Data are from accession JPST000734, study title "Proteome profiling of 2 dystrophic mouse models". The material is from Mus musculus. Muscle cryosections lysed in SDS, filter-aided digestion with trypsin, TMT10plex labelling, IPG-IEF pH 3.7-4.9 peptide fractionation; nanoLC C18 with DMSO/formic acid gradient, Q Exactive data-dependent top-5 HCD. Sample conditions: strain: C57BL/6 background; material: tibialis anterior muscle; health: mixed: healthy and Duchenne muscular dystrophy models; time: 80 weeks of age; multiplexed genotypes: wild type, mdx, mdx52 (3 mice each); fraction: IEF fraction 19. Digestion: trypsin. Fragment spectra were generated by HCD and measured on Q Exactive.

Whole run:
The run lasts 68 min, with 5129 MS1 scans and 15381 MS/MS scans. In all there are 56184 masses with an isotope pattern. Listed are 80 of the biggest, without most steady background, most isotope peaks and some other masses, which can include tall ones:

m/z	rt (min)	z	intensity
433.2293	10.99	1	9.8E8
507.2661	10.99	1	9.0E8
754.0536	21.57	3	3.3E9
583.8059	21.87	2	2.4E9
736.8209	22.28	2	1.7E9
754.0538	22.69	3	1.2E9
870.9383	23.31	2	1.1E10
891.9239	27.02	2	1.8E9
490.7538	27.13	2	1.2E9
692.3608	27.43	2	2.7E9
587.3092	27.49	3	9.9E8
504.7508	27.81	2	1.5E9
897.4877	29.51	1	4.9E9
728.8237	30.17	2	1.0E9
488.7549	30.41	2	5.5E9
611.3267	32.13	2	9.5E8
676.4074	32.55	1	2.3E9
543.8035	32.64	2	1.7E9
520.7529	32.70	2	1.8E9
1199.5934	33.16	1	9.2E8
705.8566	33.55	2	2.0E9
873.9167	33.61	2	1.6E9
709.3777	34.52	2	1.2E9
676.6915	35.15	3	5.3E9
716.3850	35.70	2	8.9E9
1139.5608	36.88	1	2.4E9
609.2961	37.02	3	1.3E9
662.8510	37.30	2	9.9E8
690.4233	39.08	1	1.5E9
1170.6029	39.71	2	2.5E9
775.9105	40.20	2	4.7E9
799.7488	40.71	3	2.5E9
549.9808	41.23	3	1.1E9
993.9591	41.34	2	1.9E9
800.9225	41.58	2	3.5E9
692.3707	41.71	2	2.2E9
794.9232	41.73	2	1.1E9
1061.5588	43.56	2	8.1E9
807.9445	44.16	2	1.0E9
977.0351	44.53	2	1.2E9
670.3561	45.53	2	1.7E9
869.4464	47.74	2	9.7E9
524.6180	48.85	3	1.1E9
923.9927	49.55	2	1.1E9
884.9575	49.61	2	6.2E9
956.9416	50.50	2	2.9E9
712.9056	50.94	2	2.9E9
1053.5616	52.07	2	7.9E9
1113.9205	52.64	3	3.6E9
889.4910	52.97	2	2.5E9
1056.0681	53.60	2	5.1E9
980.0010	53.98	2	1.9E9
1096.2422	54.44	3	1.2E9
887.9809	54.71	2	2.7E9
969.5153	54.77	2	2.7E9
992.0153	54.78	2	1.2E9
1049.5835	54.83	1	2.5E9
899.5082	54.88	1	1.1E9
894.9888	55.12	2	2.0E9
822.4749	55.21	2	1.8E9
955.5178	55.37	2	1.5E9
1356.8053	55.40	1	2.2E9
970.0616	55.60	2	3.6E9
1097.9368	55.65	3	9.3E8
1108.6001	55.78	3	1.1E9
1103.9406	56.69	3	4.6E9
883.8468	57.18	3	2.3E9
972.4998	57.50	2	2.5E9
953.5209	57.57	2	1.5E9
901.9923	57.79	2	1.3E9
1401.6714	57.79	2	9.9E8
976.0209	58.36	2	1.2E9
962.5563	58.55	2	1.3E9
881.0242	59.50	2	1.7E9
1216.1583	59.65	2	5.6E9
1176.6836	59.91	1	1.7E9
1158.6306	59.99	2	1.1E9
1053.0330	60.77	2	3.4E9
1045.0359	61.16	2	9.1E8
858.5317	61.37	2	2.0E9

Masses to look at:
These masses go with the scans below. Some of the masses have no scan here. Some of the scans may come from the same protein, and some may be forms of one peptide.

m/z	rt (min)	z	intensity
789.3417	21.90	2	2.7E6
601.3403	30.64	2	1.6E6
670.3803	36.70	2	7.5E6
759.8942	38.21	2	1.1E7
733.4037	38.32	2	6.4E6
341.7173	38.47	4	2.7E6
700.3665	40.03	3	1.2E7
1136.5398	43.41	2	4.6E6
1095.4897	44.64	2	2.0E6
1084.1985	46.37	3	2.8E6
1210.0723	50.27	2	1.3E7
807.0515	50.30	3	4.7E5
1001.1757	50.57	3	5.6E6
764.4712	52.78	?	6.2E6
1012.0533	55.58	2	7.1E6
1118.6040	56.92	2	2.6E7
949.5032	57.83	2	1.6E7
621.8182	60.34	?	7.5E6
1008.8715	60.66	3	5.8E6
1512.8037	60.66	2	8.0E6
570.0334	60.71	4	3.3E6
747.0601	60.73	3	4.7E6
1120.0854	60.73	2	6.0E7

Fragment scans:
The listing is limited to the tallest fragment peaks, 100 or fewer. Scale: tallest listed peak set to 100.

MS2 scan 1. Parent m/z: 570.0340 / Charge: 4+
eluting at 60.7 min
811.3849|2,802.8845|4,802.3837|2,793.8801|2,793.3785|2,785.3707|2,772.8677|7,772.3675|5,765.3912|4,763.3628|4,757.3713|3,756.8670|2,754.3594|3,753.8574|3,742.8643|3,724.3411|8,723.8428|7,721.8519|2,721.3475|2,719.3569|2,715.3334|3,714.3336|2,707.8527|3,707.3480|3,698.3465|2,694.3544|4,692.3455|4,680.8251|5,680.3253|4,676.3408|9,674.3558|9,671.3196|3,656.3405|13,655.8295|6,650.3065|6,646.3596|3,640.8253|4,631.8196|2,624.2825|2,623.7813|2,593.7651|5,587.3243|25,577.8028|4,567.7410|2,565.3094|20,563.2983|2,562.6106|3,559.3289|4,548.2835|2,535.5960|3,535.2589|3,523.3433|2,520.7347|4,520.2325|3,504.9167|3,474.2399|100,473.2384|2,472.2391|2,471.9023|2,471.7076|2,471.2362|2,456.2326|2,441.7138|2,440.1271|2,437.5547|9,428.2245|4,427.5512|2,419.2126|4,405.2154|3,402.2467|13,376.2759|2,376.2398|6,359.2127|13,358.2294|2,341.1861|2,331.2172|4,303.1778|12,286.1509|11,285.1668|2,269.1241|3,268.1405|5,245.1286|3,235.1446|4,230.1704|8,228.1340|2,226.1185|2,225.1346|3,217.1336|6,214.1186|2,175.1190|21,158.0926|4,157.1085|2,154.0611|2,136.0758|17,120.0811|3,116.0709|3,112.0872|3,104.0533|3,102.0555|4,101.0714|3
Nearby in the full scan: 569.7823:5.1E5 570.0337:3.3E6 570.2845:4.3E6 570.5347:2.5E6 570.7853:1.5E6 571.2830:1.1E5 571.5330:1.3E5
Peak annotations: no ion series assigned
Call: no reliable match

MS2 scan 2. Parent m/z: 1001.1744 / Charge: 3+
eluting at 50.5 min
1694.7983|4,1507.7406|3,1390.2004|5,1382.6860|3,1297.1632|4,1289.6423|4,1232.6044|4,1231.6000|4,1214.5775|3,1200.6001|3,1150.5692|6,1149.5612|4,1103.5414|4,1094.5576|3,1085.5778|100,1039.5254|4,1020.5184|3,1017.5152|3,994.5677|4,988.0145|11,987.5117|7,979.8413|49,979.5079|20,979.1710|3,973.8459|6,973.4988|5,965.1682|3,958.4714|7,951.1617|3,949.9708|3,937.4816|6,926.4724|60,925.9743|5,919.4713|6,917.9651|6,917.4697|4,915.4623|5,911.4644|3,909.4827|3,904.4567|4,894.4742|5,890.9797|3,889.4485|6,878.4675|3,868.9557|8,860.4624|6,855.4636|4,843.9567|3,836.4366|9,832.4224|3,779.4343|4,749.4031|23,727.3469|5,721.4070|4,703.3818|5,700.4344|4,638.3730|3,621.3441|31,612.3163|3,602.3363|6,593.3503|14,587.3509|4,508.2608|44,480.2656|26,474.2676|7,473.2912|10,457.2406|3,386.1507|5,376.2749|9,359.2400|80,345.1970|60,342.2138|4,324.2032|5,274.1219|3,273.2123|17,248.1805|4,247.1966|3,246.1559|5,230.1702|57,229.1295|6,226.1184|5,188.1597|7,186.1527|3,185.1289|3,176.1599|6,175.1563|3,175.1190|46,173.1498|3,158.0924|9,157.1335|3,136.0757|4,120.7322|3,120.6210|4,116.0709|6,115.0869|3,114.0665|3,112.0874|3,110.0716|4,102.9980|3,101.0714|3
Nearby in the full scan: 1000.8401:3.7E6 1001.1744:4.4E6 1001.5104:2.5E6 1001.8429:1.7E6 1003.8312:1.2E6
Peak annotations: y1 at 175.1190 | y2 at 246.1559 | y3 at 359.2400 | y4 at 474.2676 | y5 at 587.3509 | y6 at 700.4344 | y7 at 860.4624 | y9 at 1085.5778 | y10 at 1200.6001 | y11 2+ at 779.4343 | y12 2+ at 843.9567 | y13 2+ at 894.4742 | b1 at 345.1970 | b2 at 508.2608 | b3 at 621.3441 | b4 at 749.4031 | b5 at 836.4366 | b6 at 937.4816 | b12 2+ at 958.4714 | y1-NH3 at 158.0924 | y2-NH3 at 229.1295 | y3-NH3 at 342.2138 | y4-NH3 at 457.2406 | b6-H2O at 919.4713 | b7-CH4SO at 1020.5184 | b8-CH4SO at 1149.5612 | a2 at 480.2656 | a3 at 593.3503 | a4 at 721.4070 | a6 at 909.4827 | parent-CH4SO 3+ at 979.5079 | int. LA-CO at 157.1335 | int. LA at 185.1289 | int. PQ at 226.1184 | int. C[+57.0215]L at 274.1219 | int. PQC[+57.0215] at 386.1507 | int. K[+229.1629]D at 473.2912 | int. EK[+229.1629]D at 602.3363 | int. PQC[+57.0215]LL at 612.3163 | int. TEK[+229.1629]D at 703.3818 | int. PQC[+57.0215]LLD at 727.3469 | imm. Q at 101.0714 | imm. R-NH3 at 112.0874 | imm. Y at 136.0757 | tag ion at 230.1702 | parent-CH4SO 3+ M+1 at 979.8413 | b8-CH4SO M+1 at 1150.5692
Call: [+229.1629]-DYIQSTM[+15.9949]ETEK[+229.1629]DPQC[+57.0215]LLDLAR picked at isotope +1 - almost certain

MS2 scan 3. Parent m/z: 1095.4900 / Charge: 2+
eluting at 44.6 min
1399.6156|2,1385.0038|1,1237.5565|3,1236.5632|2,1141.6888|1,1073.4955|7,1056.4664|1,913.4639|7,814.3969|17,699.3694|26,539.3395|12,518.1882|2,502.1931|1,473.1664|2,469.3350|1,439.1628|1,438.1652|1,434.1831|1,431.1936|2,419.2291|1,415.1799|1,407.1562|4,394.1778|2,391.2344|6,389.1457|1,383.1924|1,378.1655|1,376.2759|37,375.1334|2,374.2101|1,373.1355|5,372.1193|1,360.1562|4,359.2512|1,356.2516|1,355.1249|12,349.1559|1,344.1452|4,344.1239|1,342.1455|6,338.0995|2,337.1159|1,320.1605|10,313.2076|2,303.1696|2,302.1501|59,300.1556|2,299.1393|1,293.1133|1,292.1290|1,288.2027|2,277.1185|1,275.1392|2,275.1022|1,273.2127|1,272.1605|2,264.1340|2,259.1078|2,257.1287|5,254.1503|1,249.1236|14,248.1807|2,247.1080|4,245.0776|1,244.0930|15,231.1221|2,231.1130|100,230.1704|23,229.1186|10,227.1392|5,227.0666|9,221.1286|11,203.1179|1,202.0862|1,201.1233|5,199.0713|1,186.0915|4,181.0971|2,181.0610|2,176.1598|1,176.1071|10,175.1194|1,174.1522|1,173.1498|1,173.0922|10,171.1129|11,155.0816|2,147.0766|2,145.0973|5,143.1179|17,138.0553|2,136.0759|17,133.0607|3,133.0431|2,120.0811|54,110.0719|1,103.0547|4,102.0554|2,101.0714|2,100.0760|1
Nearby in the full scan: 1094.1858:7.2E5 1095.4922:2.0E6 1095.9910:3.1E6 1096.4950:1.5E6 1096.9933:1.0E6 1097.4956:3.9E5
Peak annotations: y1 at 376.2759 | y2 at 539.3395 | y3 at 699.3694 | y4 at 814.3969 | y5 at 913.4639 | y6 at 1073.4955 | y7 at 1236.5632 | y8 at 1399.6156 | b2 at 249.1236 | b3 at 320.1605 | b4 at 419.2291 | y1-NH3 at 359.2512 | y6-NH3 at 1056.4664 | b2-H2O at 231.1130 | b3-H2O at 302.1501 | a2 at 221.1286 | a4 at 391.2344 | int. AV-CO at 143.1179 | int. TA-CO at 145.0973 | int. TA-H2O at 155.0816 | int. AV at 171.1129 | int. TA at 173.0922 | int. VE-CO at 201.1233 | int. ED-H2O at 227.0666 | int. VE at 229.1186 | int. DQ at 244.0930 | int. ED at 245.0776 | int. TAV-H2O at 254.1503 | int. QY-CO at 264.1340 | int. TAV at 272.1605 | int. QY at 292.1290 | int. AVE at 300.1556 | int. VED at 344.1452 | int. EDQ-H2O at 355.1249 | int. EDQ at 373.1355 | int. C[+57.0215]VD at 375.1334 | int. DQY at 407.1562 | int. AVED at 415.1799 | imm. Q at 101.0714 | imm. E at 102.0554 | imm. F at 120.0811 | imm. C(cam) at 133.0431 | imm. Y at 136.0759 | tag ion at 230.1704
Call: FTAVEDQYYC[+57.0215]VDC[+57.0215]YK[+229.1629] - almost certain

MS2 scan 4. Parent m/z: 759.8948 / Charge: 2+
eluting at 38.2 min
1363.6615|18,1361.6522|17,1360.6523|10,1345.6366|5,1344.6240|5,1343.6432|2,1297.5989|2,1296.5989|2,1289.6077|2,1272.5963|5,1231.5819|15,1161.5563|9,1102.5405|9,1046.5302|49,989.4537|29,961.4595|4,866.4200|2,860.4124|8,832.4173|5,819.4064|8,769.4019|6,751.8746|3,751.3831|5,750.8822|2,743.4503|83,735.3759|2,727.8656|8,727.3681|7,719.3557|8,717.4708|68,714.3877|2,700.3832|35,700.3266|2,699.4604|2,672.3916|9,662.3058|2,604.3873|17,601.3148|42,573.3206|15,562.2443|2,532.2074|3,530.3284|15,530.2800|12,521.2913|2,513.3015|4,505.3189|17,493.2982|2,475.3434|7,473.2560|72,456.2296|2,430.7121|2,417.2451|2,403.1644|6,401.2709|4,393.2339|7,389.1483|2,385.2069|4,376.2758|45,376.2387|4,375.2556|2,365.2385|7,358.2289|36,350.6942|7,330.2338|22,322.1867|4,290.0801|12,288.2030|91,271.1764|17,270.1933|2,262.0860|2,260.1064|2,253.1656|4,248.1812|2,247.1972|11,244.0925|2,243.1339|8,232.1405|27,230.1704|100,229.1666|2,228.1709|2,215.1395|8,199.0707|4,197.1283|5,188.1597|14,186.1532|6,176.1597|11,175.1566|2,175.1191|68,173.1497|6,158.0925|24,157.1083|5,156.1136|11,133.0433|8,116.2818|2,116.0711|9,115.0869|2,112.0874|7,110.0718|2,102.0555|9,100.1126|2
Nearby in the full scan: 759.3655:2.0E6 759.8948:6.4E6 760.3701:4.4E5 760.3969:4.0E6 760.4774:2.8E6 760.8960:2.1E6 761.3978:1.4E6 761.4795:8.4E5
Peak annotations: y1 at 175.1191 | y2 at 288.2030 | y3 at 417.2451 | y4 at 530.3284 | y6 at 819.4064 | y9 at 1046.5302 | y10 at 1161.5563 | b1 at 358.2289 | b2 at 473.2560 | b3 at 530.2800 | b4 at 601.3148 | b5 at 700.3832 | b6 at 860.4124 | b7 at 989.4537 | b8 at 1102.5405 | b9 at 1231.5819 | y1-H2O at 157.1083 | y1-NH3 at 158.0925 | y2-H2O at 270.1933 | y2-NH3 at 271.1764 | y4-NH3 at 513.3015 | b2-NH3 at 456.2296 | a1 at 330.2338 | a4 at 573.3206 | a5 at 672.3916 | a6 at 832.4173 | a7 at 961.4595 | parent-H2O 2+ at 750.8822 | parent-NH3 2+ at 751.3831 | int. EL-CO at 215.1395 | int. EL at 243.1339 | int. DGA at 244.0925 | int. VC[+57.0215] at 260.1064 | int. C[+57.0215]E-CO at 262.0860 | int. C[+57.0215]E at 290.0801 | int. VC[+57.0215]E at 389.1483 | int. C[+57.0215]EL at 403.1644 | int. C[+57.0215]ELE at 532.2074 | imm. E at 102.0555 | imm. R-NH3 at 112.0874 | imm. C(cam) at 133.0433 | tag ion at 230.1704
Call: [+229.1629]-QDGAVC[+57.0215]ELEIR - almost certain

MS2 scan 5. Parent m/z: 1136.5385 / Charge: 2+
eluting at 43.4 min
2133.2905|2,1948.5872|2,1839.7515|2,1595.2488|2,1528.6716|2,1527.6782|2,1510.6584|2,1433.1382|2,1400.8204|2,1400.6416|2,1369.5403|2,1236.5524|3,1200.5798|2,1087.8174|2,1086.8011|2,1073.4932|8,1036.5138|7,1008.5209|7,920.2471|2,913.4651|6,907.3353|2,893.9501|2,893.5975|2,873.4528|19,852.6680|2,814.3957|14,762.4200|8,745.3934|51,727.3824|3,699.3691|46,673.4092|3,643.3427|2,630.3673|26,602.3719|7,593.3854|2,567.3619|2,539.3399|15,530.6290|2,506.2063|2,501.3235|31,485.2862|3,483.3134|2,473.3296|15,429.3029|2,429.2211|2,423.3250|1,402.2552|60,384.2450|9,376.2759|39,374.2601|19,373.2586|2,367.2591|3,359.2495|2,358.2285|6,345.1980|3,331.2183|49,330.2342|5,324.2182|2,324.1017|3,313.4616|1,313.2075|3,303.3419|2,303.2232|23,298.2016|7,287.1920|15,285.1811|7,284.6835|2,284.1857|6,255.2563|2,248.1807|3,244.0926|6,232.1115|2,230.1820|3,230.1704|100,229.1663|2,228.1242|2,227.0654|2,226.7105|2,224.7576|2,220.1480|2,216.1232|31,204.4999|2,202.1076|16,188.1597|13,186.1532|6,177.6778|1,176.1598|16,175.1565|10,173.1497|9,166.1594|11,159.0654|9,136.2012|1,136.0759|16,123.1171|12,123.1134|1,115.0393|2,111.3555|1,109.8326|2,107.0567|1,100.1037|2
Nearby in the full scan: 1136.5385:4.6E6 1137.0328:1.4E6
Compared with scan 3, this peptide measures about 82.10 Da heavier. Shared peaks include that scan's y1, y2, y3, y4, y5, y6 and y7. Shifted by that mass: scan 3's b2 to 331.2183 (b1 here), b3 to 402.2552 (b2 here), b4 to 501.3235 (b3 here).
Peak annotations: y1 at 376.2759 | y2 at 539.3399 | y3 at 699.3691 | y4 at 814.3957 | y5 at 913.4651 | y6 at 1073.4932 | y7 at 1236.5524 | y9 at 1527.6782 | b1 at 331.2183 | b2 at 402.2552 | b3 at 501.3235 | b4 at 630.3673 | b5 at 745.3934 | b6 at 873.4528 | b7 at 1036.5138 | y1-NH3 at 359.2495 | y9-NH3 at 1510.6584 | b2-H2O at 384.2450 | b3-H2O at 483.3134 | b5-H2O at 727.3824 | a1 at 303.2232 | a2 at 374.2601 | a3 at 473.3296 | a4 at 602.3719 | a7 at 1008.5209 | int. DQ at 244.0926 | int. YC[+57.0215] at 324.1017 | imm. Y at 136.0759 | tag ion at 230.1704 | y9 M+1 at 1528.6716
Call: [+229.1629]-TAVEDQYYC[+57.0215]VDC[+57.0215]YK[+229.1629] - almost certain

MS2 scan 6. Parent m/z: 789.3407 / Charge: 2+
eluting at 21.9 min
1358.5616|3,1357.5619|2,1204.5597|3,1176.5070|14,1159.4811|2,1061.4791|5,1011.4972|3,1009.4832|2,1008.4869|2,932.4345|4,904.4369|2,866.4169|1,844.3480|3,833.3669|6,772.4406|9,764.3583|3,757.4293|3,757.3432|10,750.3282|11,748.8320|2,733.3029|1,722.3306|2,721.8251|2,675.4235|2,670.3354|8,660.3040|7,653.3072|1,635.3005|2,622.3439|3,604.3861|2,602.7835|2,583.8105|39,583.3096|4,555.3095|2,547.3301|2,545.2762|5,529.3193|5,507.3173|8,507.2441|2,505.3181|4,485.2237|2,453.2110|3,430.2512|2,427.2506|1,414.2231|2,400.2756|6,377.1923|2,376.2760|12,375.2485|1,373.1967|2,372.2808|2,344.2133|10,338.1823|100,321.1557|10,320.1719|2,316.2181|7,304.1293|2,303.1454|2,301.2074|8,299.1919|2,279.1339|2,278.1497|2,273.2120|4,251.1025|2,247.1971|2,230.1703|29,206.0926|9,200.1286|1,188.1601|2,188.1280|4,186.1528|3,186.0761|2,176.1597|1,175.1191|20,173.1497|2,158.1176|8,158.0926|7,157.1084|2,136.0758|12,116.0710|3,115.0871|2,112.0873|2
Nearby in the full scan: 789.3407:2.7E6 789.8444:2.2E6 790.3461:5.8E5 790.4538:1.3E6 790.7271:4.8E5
Peak annotations: y1 at 175.1191 | y2 at 338.1823 | y3 at 453.2110 | b1 at 344.2133 | b2 at 507.2441 | b3 at 635.3005 | b4 at 750.3282 | y1-H2O at 157.1084 | y1-NH3 at 158.0926 | y2-H2O at 320.1719 | y2-NH3 at 321.1557 | y6-CH4SO at 764.3583 | b4-NH3 at 733.3029 | b5-CH4SO at 833.3669 | b6-CH4SO at 932.4345 | b7-CH4SO at 1061.4791 | b8-CH4SO at 1176.5070 | a1 at 316.2181 | a4 at 722.3306 | parent-CH4SO 2+ at 757.3432 | imm. R-NH3 at 112.0873 | imm. Y at 136.0758 | tag ion at 230.1703
Call: [+229.1629]-NM[+31.9898]QDM[+15.9949]VEDYR - highly likely

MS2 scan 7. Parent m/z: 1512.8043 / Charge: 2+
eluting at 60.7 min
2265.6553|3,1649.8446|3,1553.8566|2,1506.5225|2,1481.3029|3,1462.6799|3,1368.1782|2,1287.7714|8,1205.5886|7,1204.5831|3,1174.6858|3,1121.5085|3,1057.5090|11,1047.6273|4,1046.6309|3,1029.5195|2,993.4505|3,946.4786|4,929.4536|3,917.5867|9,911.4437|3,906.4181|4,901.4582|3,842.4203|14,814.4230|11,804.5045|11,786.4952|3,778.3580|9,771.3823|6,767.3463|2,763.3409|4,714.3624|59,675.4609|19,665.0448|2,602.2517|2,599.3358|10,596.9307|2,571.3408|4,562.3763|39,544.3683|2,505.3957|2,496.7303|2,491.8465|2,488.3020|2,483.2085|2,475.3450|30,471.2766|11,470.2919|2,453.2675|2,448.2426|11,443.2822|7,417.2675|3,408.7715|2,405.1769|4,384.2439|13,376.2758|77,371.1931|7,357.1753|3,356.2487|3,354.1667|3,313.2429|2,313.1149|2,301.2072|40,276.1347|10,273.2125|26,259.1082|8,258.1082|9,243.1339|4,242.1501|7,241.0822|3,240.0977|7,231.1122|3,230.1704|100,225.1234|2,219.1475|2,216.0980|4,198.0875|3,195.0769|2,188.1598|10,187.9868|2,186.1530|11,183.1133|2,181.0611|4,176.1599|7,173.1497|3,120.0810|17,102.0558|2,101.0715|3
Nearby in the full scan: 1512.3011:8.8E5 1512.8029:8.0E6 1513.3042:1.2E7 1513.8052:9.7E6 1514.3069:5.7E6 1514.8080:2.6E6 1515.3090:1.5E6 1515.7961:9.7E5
Peak annotations: y1 at 376.2758 | y2 at 475.3450 | y3 at 562.3763 | y4 at 675.4609 | y5 at 804.5045 | y6 at 917.5867 | y7 at 1046.6309 | y8 at 1174.6858 | y9 at 1287.7714 | b1 at 301.2072 | b2 at 448.2426 | b5 at 778.3580 | b7 at 906.4181 | b8 at 993.4505 | b9 at 1121.5085 | y3-H2O at 544.3683 | y5-H2O at 786.4952 | b2-CH4SO at 384.2439 | b3-CH4SO at 471.2766 | b4-CH4SO at 599.3358 | b5-CH4SO at 714.3624 | b6-CH4SO at 771.3823 | b7-CH4SO at 842.4203 | b8-CH4SO at 929.4536 | b9-CH4SO at 1057.5090 | b10-CH4SO at 1204.5831 | a1 at 273.2125 | int. SQ-H2O at 198.0875 | int. SQ at 216.0980 | int. EL-H2O at 225.1234 | int. QE-H2O at 240.0977 | int. LQ at 242.1501 | int. EL at 243.1339 | int. QE at 258.1082 | int. QF at 276.1347 | int. QEV at 357.1753 | int. LQE at 371.1931 | int. FQE at 405.1769 | imm. Q at 101.0715 | imm. E at 102.0558 | imm. F at 120.0810 | tag ion at 230.1704
Call: [+229.1629]-AM[+15.9949]SQDGASQFQEVILQELELSVK[+229.1629] - almost certain

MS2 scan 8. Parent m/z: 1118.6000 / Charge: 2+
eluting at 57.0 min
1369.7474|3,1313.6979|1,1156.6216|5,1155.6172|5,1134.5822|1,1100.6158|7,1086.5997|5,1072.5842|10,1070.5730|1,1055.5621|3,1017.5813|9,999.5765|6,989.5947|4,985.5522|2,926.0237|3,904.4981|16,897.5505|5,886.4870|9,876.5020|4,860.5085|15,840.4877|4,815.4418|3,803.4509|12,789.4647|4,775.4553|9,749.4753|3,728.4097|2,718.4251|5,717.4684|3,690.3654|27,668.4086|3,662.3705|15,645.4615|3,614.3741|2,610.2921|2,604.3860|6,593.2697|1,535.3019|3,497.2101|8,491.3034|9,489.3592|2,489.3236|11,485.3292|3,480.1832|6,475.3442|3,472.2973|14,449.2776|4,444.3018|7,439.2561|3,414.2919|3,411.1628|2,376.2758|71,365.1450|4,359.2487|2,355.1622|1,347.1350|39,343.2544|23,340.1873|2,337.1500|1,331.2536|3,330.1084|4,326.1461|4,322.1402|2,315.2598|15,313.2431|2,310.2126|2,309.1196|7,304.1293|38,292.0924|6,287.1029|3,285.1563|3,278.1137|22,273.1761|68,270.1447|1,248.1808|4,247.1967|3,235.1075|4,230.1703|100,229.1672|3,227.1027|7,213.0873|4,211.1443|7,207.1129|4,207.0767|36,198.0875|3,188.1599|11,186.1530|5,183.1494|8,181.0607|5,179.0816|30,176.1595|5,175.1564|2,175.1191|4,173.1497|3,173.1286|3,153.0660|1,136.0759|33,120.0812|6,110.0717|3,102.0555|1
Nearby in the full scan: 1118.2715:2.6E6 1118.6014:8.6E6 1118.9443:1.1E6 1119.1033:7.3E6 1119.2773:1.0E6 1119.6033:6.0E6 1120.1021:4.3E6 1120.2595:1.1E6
Peak annotations: y1 at 376.2758 | y2 at 491.3034 | y3 at 604.3860 | y4 at 718.4251 | y5 at 789.4647 | y6 at 860.5085 | y8 at 1072.5842 | b1 at 343.2544 | b2 at 472.2973 | b3 at 690.3654 | b4 at 803.4509 | b5 at 904.4981 | b6 at 1017.5813 | y1-NH3 at 359.2487 | y8-NH3 at 1055.5621 | y9-CH4SO at 1155.6172 | y11-CH4SO at 1369.7474 | b5-H2O at 886.4870 | b6-H2O at 999.5765 | b7-CH4SO at 1100.6158 | a1 at 315.2598 | a2 at 444.3018 | a3 at 662.3705 | a4 at 775.4553 | a5 at 876.5020 | parent-CH4SO 2+ at 1086.5997 | int. PDAA at 355.1622 | imm. E at 102.0555 | tag ion at 230.1703 | y9-CH4SO M+1 at 1156.6216
Call: [+229.1629]-LEW[+31.9898]LTLM[+15.9949]PDAANLDK[+229.1629] - highly likely

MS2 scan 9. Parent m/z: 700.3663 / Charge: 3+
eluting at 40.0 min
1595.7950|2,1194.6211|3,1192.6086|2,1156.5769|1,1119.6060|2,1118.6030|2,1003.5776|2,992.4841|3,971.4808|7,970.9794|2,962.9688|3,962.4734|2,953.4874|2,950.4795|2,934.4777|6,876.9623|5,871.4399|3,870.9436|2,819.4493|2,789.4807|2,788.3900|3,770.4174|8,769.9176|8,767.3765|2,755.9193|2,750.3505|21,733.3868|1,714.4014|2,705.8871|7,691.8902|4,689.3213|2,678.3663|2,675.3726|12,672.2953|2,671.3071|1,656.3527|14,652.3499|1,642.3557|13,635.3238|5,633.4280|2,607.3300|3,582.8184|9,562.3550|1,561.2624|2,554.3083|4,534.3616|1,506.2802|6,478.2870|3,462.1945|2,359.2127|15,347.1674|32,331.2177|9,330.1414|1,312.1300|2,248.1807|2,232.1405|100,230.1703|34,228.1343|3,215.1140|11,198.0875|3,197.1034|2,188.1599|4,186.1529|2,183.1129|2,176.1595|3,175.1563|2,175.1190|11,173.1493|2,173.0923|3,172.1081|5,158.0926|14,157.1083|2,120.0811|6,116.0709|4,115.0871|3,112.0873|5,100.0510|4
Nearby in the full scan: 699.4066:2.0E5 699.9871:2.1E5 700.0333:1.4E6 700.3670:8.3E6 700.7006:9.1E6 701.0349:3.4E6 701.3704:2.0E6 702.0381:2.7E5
Peak annotations: y1 at 175.1190 | y2 at 232.1405 | y3 at 347.1674 | y4 at 462.1945 | y5 at 561.2624 | y6 at 689.3213 | y7 at 788.3900 | y9 at 992.4841 | y10 2+ at 675.3726 | y13 2+ at 870.9436 | b1 at 359.2127 | b2 at 506.2802 | b3 at 635.3238 | b4 at 750.3505 | b5 2+ at 554.3083 | b6 2+ at 582.8184 | b7 2+ at 656.3527 | b8 2+ at 705.8871 | b9 2+ at 769.9176 | b10 2+ at 819.4493 | b11 2+ at 876.9623 | b12 2+ at 934.4777 | y1-H2O at 157.1083 | y1-NH3 at 158.0926 | y2-NH3 at 215.1140 | y3-NH3 at 330.1414 | y6-H2O at 671.3071 | y6-NH3 at 672.2953 | a1 at 331.2177 | a2 at 478.2870 | a3 at 607.3300 | int. VQ at 228.1343 | int. K[+229.1629]GF at 562.3550 | imm. R-NH3 at 112.0873 | imm. F at 120.0811 | tag ion at 230.1703 | b9 2+ M+1 at 770.4174 | y13 2+ M+1 at 871.4399
Call: [+229.1629]-EFEDK[+229.1629]GFVQVDDGR - almost certain

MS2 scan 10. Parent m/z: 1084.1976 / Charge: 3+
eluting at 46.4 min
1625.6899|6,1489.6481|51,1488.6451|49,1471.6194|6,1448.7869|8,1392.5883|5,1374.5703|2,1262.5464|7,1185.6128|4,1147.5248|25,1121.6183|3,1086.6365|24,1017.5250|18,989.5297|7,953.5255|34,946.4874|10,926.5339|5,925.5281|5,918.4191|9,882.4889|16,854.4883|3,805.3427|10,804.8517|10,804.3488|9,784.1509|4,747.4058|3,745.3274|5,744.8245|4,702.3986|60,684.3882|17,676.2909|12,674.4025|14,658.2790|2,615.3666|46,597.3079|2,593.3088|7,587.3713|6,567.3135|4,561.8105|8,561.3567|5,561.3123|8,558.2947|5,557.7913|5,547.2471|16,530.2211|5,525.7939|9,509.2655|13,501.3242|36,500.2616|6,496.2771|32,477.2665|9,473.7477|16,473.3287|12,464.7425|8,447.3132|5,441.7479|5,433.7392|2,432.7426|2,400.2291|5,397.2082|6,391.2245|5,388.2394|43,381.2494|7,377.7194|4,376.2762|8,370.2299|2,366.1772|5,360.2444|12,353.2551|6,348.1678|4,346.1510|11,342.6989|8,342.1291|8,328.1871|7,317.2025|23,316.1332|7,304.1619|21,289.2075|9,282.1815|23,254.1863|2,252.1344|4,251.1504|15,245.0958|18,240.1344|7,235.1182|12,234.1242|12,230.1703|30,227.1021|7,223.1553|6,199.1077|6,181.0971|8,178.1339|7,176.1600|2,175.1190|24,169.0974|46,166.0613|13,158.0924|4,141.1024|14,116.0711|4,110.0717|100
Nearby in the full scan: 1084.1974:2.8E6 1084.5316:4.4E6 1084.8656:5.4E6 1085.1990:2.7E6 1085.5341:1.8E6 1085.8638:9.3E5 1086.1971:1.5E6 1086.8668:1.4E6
Peak annotations: y1 at 175.1190 | y2 at 304.1619 | y4 at 547.2471 | y5 at 676.2909 | y7 at 918.4191 | y9 at 1147.5248 | y10 at 1262.5464 | y12 at 1488.6451 | y12 2+ at 744.8245 | b1 at 317.2025 | b2 at 388.2394 | b3 at 501.3242 | b4 at 615.3666 | b5 at 702.3986 | b7 at 946.4874 | b8 at 1017.5250 | b10 at 1185.6128 | y1-NH3 at 158.0924 | y4-NH3 at 530.2211 | y5-H2O at 658.2790 | y11-NH3 at 1374.5703 | y12-NH3 at 1471.6194 | y13-H2O 2+ at 804.3488 | b2-H2O at 370.2299 | b5-H2O at 684.3882 | b7-CH4SO at 882.4889 | b8-CH4SO at 953.5255 | b10-CH4SO at 1121.6183 | b13-CH4SO at 1448.7869 | a1 at 289.2075 | a2 at 360.2444 | a3 at 473.3287 | a4 at 587.3713 | a5 at 674.4025 | a8 at 989.5297 | int. AP-CO at 141.1024 | int. AP at 169.0974 | int. PE-CO at 199.1077 | int. IH-CO at 223.1553 | int. PE at 227.1021 | int. HP at 235.1182 | int. APA at 240.1344 | int. PM[+15.9949] at 245.0958 | int. IH at 251.1504 | int. PAL at 282.1815 | int. PM[+15.9949]A at 316.1332 | int. LVD at 328.1871 | int. PED at 342.1291 | int. DIH at 366.1772 | int. PALV at 381.2494 | int. PALVD at 496.2771 | int. PM[+15.9949]APAL at 597.3079 | imm. H at 110.0717 | tag ion at 230.1703 | y12 2+ M+1 at 745.3274 | y13-H2O 2+ M+1 at 804.8517 | y12 M+1 at 1489.6481
Call: [+229.1629]-SAINSPM[+15.9949]APALVDIHPEDTQLEENEER - almost certain

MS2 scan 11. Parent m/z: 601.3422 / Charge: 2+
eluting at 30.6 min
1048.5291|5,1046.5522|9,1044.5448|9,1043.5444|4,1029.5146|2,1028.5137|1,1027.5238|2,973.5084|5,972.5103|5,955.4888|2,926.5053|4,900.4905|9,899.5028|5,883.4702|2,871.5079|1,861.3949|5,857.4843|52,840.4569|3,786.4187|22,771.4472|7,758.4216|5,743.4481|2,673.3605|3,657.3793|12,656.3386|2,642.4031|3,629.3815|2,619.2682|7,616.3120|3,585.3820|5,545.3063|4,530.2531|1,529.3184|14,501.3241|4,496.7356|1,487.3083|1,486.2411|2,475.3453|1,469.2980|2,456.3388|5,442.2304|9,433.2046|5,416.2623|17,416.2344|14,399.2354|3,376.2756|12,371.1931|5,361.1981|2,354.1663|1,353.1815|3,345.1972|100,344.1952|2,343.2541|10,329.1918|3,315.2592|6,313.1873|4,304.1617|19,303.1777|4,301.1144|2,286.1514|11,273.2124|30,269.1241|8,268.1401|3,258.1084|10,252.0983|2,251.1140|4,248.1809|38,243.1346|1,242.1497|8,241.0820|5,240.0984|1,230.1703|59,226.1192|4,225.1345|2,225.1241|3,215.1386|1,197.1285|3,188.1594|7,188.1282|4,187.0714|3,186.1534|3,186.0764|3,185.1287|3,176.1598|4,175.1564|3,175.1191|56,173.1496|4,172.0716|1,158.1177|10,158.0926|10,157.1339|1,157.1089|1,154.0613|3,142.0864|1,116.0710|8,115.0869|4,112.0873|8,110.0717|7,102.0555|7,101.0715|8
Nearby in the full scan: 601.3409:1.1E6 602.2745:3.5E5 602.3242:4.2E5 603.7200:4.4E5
Peak annotations: y1 at 175.1191 | y2 at 303.1777 | y3 at 416.2623 | y4 at 545.3063 | y5 at 673.3605 | y7 at 857.4843 | b1 at 345.1972 | b2 at 416.2344 | b3 at 529.3184 | b4 at 657.3793 | b5 at 786.4187 | b6 at 899.5028 | y1-H2O at 157.1089 | y1-NH3 at 158.0926 | y2-NH3 at 286.1514 | y3-NH3 at 399.2354 | y5-NH3 at 656.3386 | y7-NH3 at 840.4569 | a3 at 501.3241 | a4 at 629.3815 | a5 at 758.4216 | a6 at 871.5079 | int. AI-CO at 157.1339 | int. AI at 185.1287 | int. EI-CO at 215.1386 | int. EI-H2O at 225.1241 | int. QE-H2O at 240.0984 | int. IQ at 242.1497 | int. EI at 243.1346 | int. QE at 258.1084 | int. AIQ at 313.1873 | int. IQE-H2O at 353.1815 | int. IQE at 371.1931 | int. AIQE at 442.2304 | imm. Q at 101.0715 | imm. E at 102.0555 | imm. R-NH3 at 112.0873 | tag ion at 230.1703
Call: [+229.1629]-N[+0.9840]AIQEIQR - almost certain

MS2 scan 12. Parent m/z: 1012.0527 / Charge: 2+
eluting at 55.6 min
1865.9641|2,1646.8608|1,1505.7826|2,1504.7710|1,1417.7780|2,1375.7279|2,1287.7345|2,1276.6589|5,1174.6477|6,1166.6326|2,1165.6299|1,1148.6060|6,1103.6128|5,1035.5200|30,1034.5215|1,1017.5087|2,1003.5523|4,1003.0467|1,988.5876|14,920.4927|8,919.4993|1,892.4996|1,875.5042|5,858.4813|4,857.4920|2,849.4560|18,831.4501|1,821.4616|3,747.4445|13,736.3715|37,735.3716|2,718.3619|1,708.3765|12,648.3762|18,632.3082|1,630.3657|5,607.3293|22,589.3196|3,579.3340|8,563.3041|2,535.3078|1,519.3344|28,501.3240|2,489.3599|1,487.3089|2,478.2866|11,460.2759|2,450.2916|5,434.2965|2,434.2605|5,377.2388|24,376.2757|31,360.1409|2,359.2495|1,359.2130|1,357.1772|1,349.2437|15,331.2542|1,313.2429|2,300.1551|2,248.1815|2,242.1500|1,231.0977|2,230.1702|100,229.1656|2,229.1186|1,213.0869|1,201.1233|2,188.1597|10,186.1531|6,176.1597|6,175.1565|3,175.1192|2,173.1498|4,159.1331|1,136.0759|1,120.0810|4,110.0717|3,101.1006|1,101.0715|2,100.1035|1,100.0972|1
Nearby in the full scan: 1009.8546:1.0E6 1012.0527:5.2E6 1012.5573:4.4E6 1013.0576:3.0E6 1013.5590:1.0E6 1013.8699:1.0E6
Peak annotations: y1 at 376.2757 | y2 at 519.3344 | y3 at 648.3762 | y4 at 747.4445 | y5 at 875.5042 | y6 at 988.5876 | y7 at 1103.6128 | y8 at 1174.6477 | y9 at 1287.7345 | y12 at 1646.8608 | b1 at 377.2388 | b2 at 478.2866 | b3 at 607.3293 | b4 at 736.3715 | b5 at 849.4560 | b6 at 920.4927 | b7 at 1035.5200 | b8 at 1148.6060 | b9 at 1276.6589 | b10 at 1375.7279 | b11 at 1504.7710 | y1-NH3 at 359.2495 | y2-H2O at 501.3240 | y3-H2O at 630.3657 | y5-H2O at 857.4920 | y5-NH3 at 858.4813 | b2-H2O at 460.2759 | b3-H2O at 589.3196 | b4-H2O at 718.3619 | b5-H2O at 831.4501 | b7-H2O at 1017.5087 | a1 at 349.2437 | a2 at 450.2916 | a3 at 579.3340 | a4 at 708.3765 | a5 at 821.4616 | a6 at 892.4996 | parent-H2O 2+ at 1003.0467 | int. DL-CO at 201.1233 | int. TE-H2O at 213.0869 | int. DL at 229.1186 | int. TE at 231.0977 | int. LQ at 242.1500 | int. LAD at 300.1551 | int. DLQ at 357.1772 | int. TEE at 360.1409 | imm. Q at 101.0715 | imm. F at 120.0810 | tag ion at 230.1702 | b11 M+1 at 1505.7826
Call: [+229.1629]-FTEELADLQVEE[+14.0157]K[+229.1629] - highly likely

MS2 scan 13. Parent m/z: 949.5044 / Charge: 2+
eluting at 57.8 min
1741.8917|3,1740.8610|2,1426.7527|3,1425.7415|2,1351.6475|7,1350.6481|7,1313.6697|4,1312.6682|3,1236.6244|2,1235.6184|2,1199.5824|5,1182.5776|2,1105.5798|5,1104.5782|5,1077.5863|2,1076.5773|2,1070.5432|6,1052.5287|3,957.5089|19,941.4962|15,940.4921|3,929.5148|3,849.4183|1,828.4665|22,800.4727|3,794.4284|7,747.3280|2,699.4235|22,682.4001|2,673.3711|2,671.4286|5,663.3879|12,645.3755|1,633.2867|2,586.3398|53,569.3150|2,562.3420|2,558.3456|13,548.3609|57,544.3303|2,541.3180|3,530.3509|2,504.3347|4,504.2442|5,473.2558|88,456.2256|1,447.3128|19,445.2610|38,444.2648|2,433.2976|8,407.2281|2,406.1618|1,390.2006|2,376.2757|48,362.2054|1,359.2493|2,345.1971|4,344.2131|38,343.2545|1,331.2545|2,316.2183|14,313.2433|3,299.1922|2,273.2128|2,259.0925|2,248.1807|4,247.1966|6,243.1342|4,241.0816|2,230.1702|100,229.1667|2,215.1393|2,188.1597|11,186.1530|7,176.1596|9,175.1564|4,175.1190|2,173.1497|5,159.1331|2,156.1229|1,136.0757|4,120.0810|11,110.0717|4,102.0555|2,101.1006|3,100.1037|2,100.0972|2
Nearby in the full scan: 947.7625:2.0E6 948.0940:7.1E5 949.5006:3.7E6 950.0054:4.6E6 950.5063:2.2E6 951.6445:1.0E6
Peak annotations: y1 at 376.2757 | y2 at 447.3128 | y3 at 548.3609 | y4 at 663.3879 | y5 at 794.4284 | y6 at 941.4962 | y7 at 1070.5432 | y8 at 1199.5824 | y9 at 1312.6682 | y10 at 1425.7415 | b1 at 344.2131 | b2 at 473.2558 | b3 at 586.3398 | b4 at 699.4235 | b5 at 828.4665 | b6 at 957.5089 | b7 at 1104.5782 | b8 at 1235.6184 | b9 at 1350.6481 | y1-NH3 at 359.2493 | y3-H2O at 530.3509 | y4-H2O at 645.3755 | y7-H2O at 1052.5287 | b2-NH3 at 456.2256 | b3-NH3 at 569.3150 | b4-NH3 at 682.4001 | a1 at 316.2183 | a2 at 445.2610 | a3 at 558.3456 | a4 at 671.4286 | a5 at 800.4727 | a6 at 929.5148 | a7 at 1076.5773 | parent-H2O 2+ at 940.4921 | int. EL-CO at 215.1393 | int. EE-H2O at 241.0816 | int. EL at 243.1342 | int. EE at 259.0925 | int. EEF at 406.1618 | imm. E at 102.0555 | imm. F at 120.0810 | tag ion at 230.1702 | a7 M+1 at 1077.5863 | b7 M+1 at 1105.5798 | b8 M+1 at 1236.6244 | y9 M+1 at 1313.6697 | b9 M+1 at 1351.6475 | y10 M+1 at 1426.7527
Call: [+229.1629]-NELLEEFMDTAK[+229.1629] - almost certain

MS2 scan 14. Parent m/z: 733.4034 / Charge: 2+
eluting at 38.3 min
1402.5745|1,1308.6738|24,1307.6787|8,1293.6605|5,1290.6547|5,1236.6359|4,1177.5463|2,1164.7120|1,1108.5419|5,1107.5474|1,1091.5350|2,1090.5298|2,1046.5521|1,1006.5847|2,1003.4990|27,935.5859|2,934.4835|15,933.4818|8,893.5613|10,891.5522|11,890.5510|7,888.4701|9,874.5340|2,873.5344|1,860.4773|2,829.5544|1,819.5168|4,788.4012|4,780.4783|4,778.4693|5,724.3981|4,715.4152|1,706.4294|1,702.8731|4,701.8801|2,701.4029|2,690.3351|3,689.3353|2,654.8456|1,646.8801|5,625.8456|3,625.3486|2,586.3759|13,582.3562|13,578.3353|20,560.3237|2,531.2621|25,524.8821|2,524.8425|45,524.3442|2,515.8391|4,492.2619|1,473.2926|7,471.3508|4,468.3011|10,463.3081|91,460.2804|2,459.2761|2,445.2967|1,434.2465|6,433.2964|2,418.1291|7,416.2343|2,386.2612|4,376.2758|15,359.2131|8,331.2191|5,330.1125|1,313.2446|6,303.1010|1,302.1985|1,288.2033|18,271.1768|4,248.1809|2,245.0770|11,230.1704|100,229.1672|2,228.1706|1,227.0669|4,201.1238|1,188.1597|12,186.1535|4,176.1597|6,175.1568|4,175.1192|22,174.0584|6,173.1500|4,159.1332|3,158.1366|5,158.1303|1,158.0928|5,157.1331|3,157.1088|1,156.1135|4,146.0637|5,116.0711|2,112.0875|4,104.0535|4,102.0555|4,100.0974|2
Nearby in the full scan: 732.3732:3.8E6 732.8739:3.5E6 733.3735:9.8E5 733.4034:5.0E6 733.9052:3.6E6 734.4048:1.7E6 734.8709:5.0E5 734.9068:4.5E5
Peak annotations: y1 at 376.2758 | y2 at 463.3081 | y3 at 578.3353 | y4 at 935.5859 | y4 2+ at 468.3011 | y5 2+ at 524.8425 | y6 2+ at 582.3562 | y7 2+ at 646.8801 | b1 at 174.0584 | b2 at 303.1010 | b3 at 418.1291 | b5 at 888.4701 | b6 at 1003.4990 | b7 at 1090.5298 | y2-H2O at 445.2967 | y3-H2O at 560.3237 | y5-H2O 2+ at 515.8391 | a1 at 146.0637 | a5 at 860.4773 | parent-H2O 2+ at 724.3981 | int. DIK[+229.1629] at 586.3759 | int. DIK[+229.1629]D at 701.4029 | int. EDIK[+229.1629] at 715.4152 | imm. E at 102.0555 | imm. M at 104.0535 | tag ion at 230.1704 | b7 M+1 at 1091.5350
Call: [+42.0106]-MEDIK[+229.1629]DSK[+229.1629] - almost certain

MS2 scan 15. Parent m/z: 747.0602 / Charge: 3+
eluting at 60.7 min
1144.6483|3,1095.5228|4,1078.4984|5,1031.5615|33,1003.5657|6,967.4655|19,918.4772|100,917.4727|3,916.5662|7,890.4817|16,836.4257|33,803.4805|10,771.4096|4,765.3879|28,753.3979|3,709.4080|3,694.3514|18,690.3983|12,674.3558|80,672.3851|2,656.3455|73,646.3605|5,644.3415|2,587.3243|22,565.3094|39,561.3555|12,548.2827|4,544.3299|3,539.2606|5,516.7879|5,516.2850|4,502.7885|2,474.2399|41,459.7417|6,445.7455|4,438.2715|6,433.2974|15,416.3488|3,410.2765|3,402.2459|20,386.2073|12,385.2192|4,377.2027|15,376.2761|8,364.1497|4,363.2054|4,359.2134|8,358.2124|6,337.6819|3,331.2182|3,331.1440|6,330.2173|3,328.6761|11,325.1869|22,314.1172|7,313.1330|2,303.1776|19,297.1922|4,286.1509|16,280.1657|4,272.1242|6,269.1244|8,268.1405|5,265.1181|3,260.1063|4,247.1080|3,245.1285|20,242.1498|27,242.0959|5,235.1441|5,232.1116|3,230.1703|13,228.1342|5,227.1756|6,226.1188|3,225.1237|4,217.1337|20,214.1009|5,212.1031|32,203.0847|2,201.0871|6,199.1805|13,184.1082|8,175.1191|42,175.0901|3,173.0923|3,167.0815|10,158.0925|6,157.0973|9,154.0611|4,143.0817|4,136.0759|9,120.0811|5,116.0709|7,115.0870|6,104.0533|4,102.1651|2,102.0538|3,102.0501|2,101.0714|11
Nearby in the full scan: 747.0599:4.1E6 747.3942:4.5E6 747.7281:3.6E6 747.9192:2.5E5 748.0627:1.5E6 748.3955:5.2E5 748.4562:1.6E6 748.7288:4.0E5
Peak annotations: y1 at 175.1191 | y2 at 303.1776 | y3 at 402.2459 | y4 at 565.3094 | y5 at 694.3514 | y6 at 765.3879 | y7 at 836.4257 | y8 at 967.4655 | y9 at 1095.5228 | b1 at 359.2134 | b2 at 474.2399 | b3 at 587.3243 | b4 at 674.3558 | b5 at 771.4096 | b6 at 918.4772 | b7 at 1031.5615 | b8 at 1144.6483 | y1-NH3 at 158.0925 | y2-NH3 at 286.1509 | y3-NH3 at 385.2192 | y4-NH3 at 548.2827 | y9-NH3 at 1078.4984 | y9-H2O 2+ at 539.2606 | b4-H2O at 656.3455 | b5-H2O at 753.3979 | a1 at 331.2182 | a4 at 646.3605 | a6 at 890.4817 | a7 at 1003.5657 | int. AA-CO at 115.0870 | int. AA at 143.0817 | int. AE-CO at 173.0923 | int. MA-CO at 175.0901 | int. II-CO at 199.1805 | int. AE at 201.0871 | int. MA at 203.0847 | int. PF-CO at 217.1337 | int. II at 227.1756 | int. VQ at 228.1342 | int. QM-CO at 232.1116 | int. IQ at 242.1498 | int. PF at 245.1285 | int. QM at 260.1063 | int. AAE at 272.1242 | int. QMA at 331.1440 | int. PFI at 358.2124 | int. AEY at 364.1497 | imm. Q at 101.0714 | imm. E at 102.0538 | imm. M at 104.0533 | imm. F at 120.0811 | imm. Y at 136.0759 | tag ion at 230.1703
Call: [+229.1629]-EDLSPFIIQMAAEYVQR - almost certain

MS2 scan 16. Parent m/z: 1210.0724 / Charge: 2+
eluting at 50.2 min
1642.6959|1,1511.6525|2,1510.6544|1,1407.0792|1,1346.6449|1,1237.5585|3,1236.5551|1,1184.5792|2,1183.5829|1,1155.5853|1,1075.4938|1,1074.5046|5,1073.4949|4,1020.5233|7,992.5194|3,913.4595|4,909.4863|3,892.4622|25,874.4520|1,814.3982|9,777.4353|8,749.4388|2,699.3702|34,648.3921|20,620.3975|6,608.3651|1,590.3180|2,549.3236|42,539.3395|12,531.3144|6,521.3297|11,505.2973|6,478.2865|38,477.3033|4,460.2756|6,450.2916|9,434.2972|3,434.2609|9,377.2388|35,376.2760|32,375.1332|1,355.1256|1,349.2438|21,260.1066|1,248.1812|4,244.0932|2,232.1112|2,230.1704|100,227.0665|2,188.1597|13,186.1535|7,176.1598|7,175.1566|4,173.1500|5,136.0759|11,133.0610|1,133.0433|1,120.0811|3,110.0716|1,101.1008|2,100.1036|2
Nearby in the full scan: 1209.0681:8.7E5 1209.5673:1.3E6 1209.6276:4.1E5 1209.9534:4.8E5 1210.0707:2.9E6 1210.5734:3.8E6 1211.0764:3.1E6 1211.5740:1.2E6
Relative to scan 3, this peptide measures about 229.16 Da heavier. The peaks in common include that scan's y1, y2, y3, y4, y5, y6 and y7. Shifted by that mass: that scan's b2 to 478.2865, b3 to 549.3236, b4 to 648.3921.
Peak annotations: y1 at 376.2760 | y2 at 539.3395 | y3 at 699.3702 | y4 at 814.3982 | y5 at 913.4595 | y6 at 1073.4949 | y7 at 1236.5551 | y10 at 1642.6959 | b1 at 377.2388 | b2 at 478.2865 | b3 at 549.3236 | b4 at 648.3921 | b5 at 777.4353 | b6 at 892.4622 | b7 at 1020.5233 | b8 at 1183.5829 | b9 at 1346.6449 | y9-NH3 at 1510.6544 | b2-H2O at 460.2756 | b3-H2O at 531.3144 | b6-H2O at 874.4520 | a1 at 349.2438 | a2 at 450.2916 | a3 at 521.3297 | a4 at 620.3975 | a5 at 749.4388 | a7 at 992.5194 | a8 at 1155.5853 | int. C[+57.0215]V-CO at 232.1112 | int. DQ at 244.0932 | int. C[+57.0215]V at 260.1066 | int. C[+57.0215]VD at 375.1332 | imm. F at 120.0811 | imm. C(cam) at 133.0433 | imm. Y at 136.0759 | tag ion at 230.1704 | y6 M+1 at 1074.5046 | b8 M+1 at 1184.5792 | y9-NH3 M+1 at 1511.6525
Call: [+229.1629]-FTAVEDQYYC[+57.0215]VDC[+57.0215]YK[+229.1629] - almost certain

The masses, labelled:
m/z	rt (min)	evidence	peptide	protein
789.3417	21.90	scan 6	[+229.1629]-NM[+31.9898]QDM[+15.9949]VEDYR	KRT1 of Homo sapiens (or a close relative), a contaminant
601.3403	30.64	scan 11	[+229.1629]-N[+0.9840]AIQEIQR	Cul3
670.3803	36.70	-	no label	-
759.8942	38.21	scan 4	[+229.1629]-QDGAVC[+57.0215]ELEIR	Obscn
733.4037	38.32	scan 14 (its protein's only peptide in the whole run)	[+42.0106]-MEDIK[+229.1629]DSK[+229.1629]	Entpd1 (rests on one peptide)
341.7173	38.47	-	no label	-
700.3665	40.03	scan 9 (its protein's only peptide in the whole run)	[+229.1629]-EFEDK[+229.1629]GFVQVDDGR	Rars1 (rests on one peptide)
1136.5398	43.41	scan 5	[+229.1629]-TAVEDQYYC[+57.0215]VDC[+57.0215]YK[+229.1629]	Fhl1
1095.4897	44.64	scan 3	FTAVEDQYYC[+57.0215]VDC[+57.0215]YK[+229.1629]	Fhl1
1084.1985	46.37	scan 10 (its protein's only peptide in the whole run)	[+229.1629]-SAINSPM[+15.9949]APALVDIHPEDTQLEENEER	Parvb (rests on one peptide)
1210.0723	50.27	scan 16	[+229.1629]-FTAVEDQYYC[+57.0215]VDC[+57.0215]YK[+229.1629]	Fhl1
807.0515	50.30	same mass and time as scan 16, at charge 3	[+229.1629]-FTAVEDQYYC[+57.0215]VDC[+57.0215]YK[+229.1629]	Fhl1
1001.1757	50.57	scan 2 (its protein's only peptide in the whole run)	[+229.1629]-DYIQSTM[+15.9949]ETEK[+229.1629]DPQC[+57.0215]LLDLAR picked at isotope +1	Tp53rkb (rests on one peptide)
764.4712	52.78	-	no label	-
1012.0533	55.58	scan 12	[+229.1629]-FTEELADLQVEE[+14.0157]K[+229.1629]	Obscn
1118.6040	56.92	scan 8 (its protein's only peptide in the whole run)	[+229.1629]-LEW[+31.9898]LTLM[+15.9949]PDAANLDK[+229.1629]	Esyt2 (rests on one peptide)
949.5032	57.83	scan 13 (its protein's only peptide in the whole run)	[+229.1629]-NELLEEFMDTAK[+229.1629]	Ptcd3 (rests on one peptide)
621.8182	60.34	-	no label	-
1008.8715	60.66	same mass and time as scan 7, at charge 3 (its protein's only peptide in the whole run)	[+229.1629]-AM[+15.9949]SQDGASQFQEVILQELELSVK[+229.1629]	Ugp2 (rests on one peptide)
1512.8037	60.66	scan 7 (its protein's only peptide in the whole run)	[+229.1629]-AM[+15.9949]SQDGASQFQEVILQELELSVK[+229.1629]	Ugp2 (rests on one peptide)
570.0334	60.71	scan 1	no label	-
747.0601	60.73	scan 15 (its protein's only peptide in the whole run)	[+229.1629]-EDLSPFIIQMAAEYVQR	Nid1 (rests on one peptide)
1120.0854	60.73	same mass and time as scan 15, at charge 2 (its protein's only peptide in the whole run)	[+229.1629]-EDLSPFIIQMAAEYVQR	Nid1 (rests on one peptide)

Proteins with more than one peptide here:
- Scans 3, 5 and 16: 2 peptides of Four and a half LIM domains protein 1 (Fhl1, P97447). These scans cover residues 200-214 of its 280 residues.
- Scans 4 and 12: 2 peptides of Obscurin (Obscn, A2AAJ9). These scans cover residues 3350-3362 and 4795-4805 of its 8886 residues.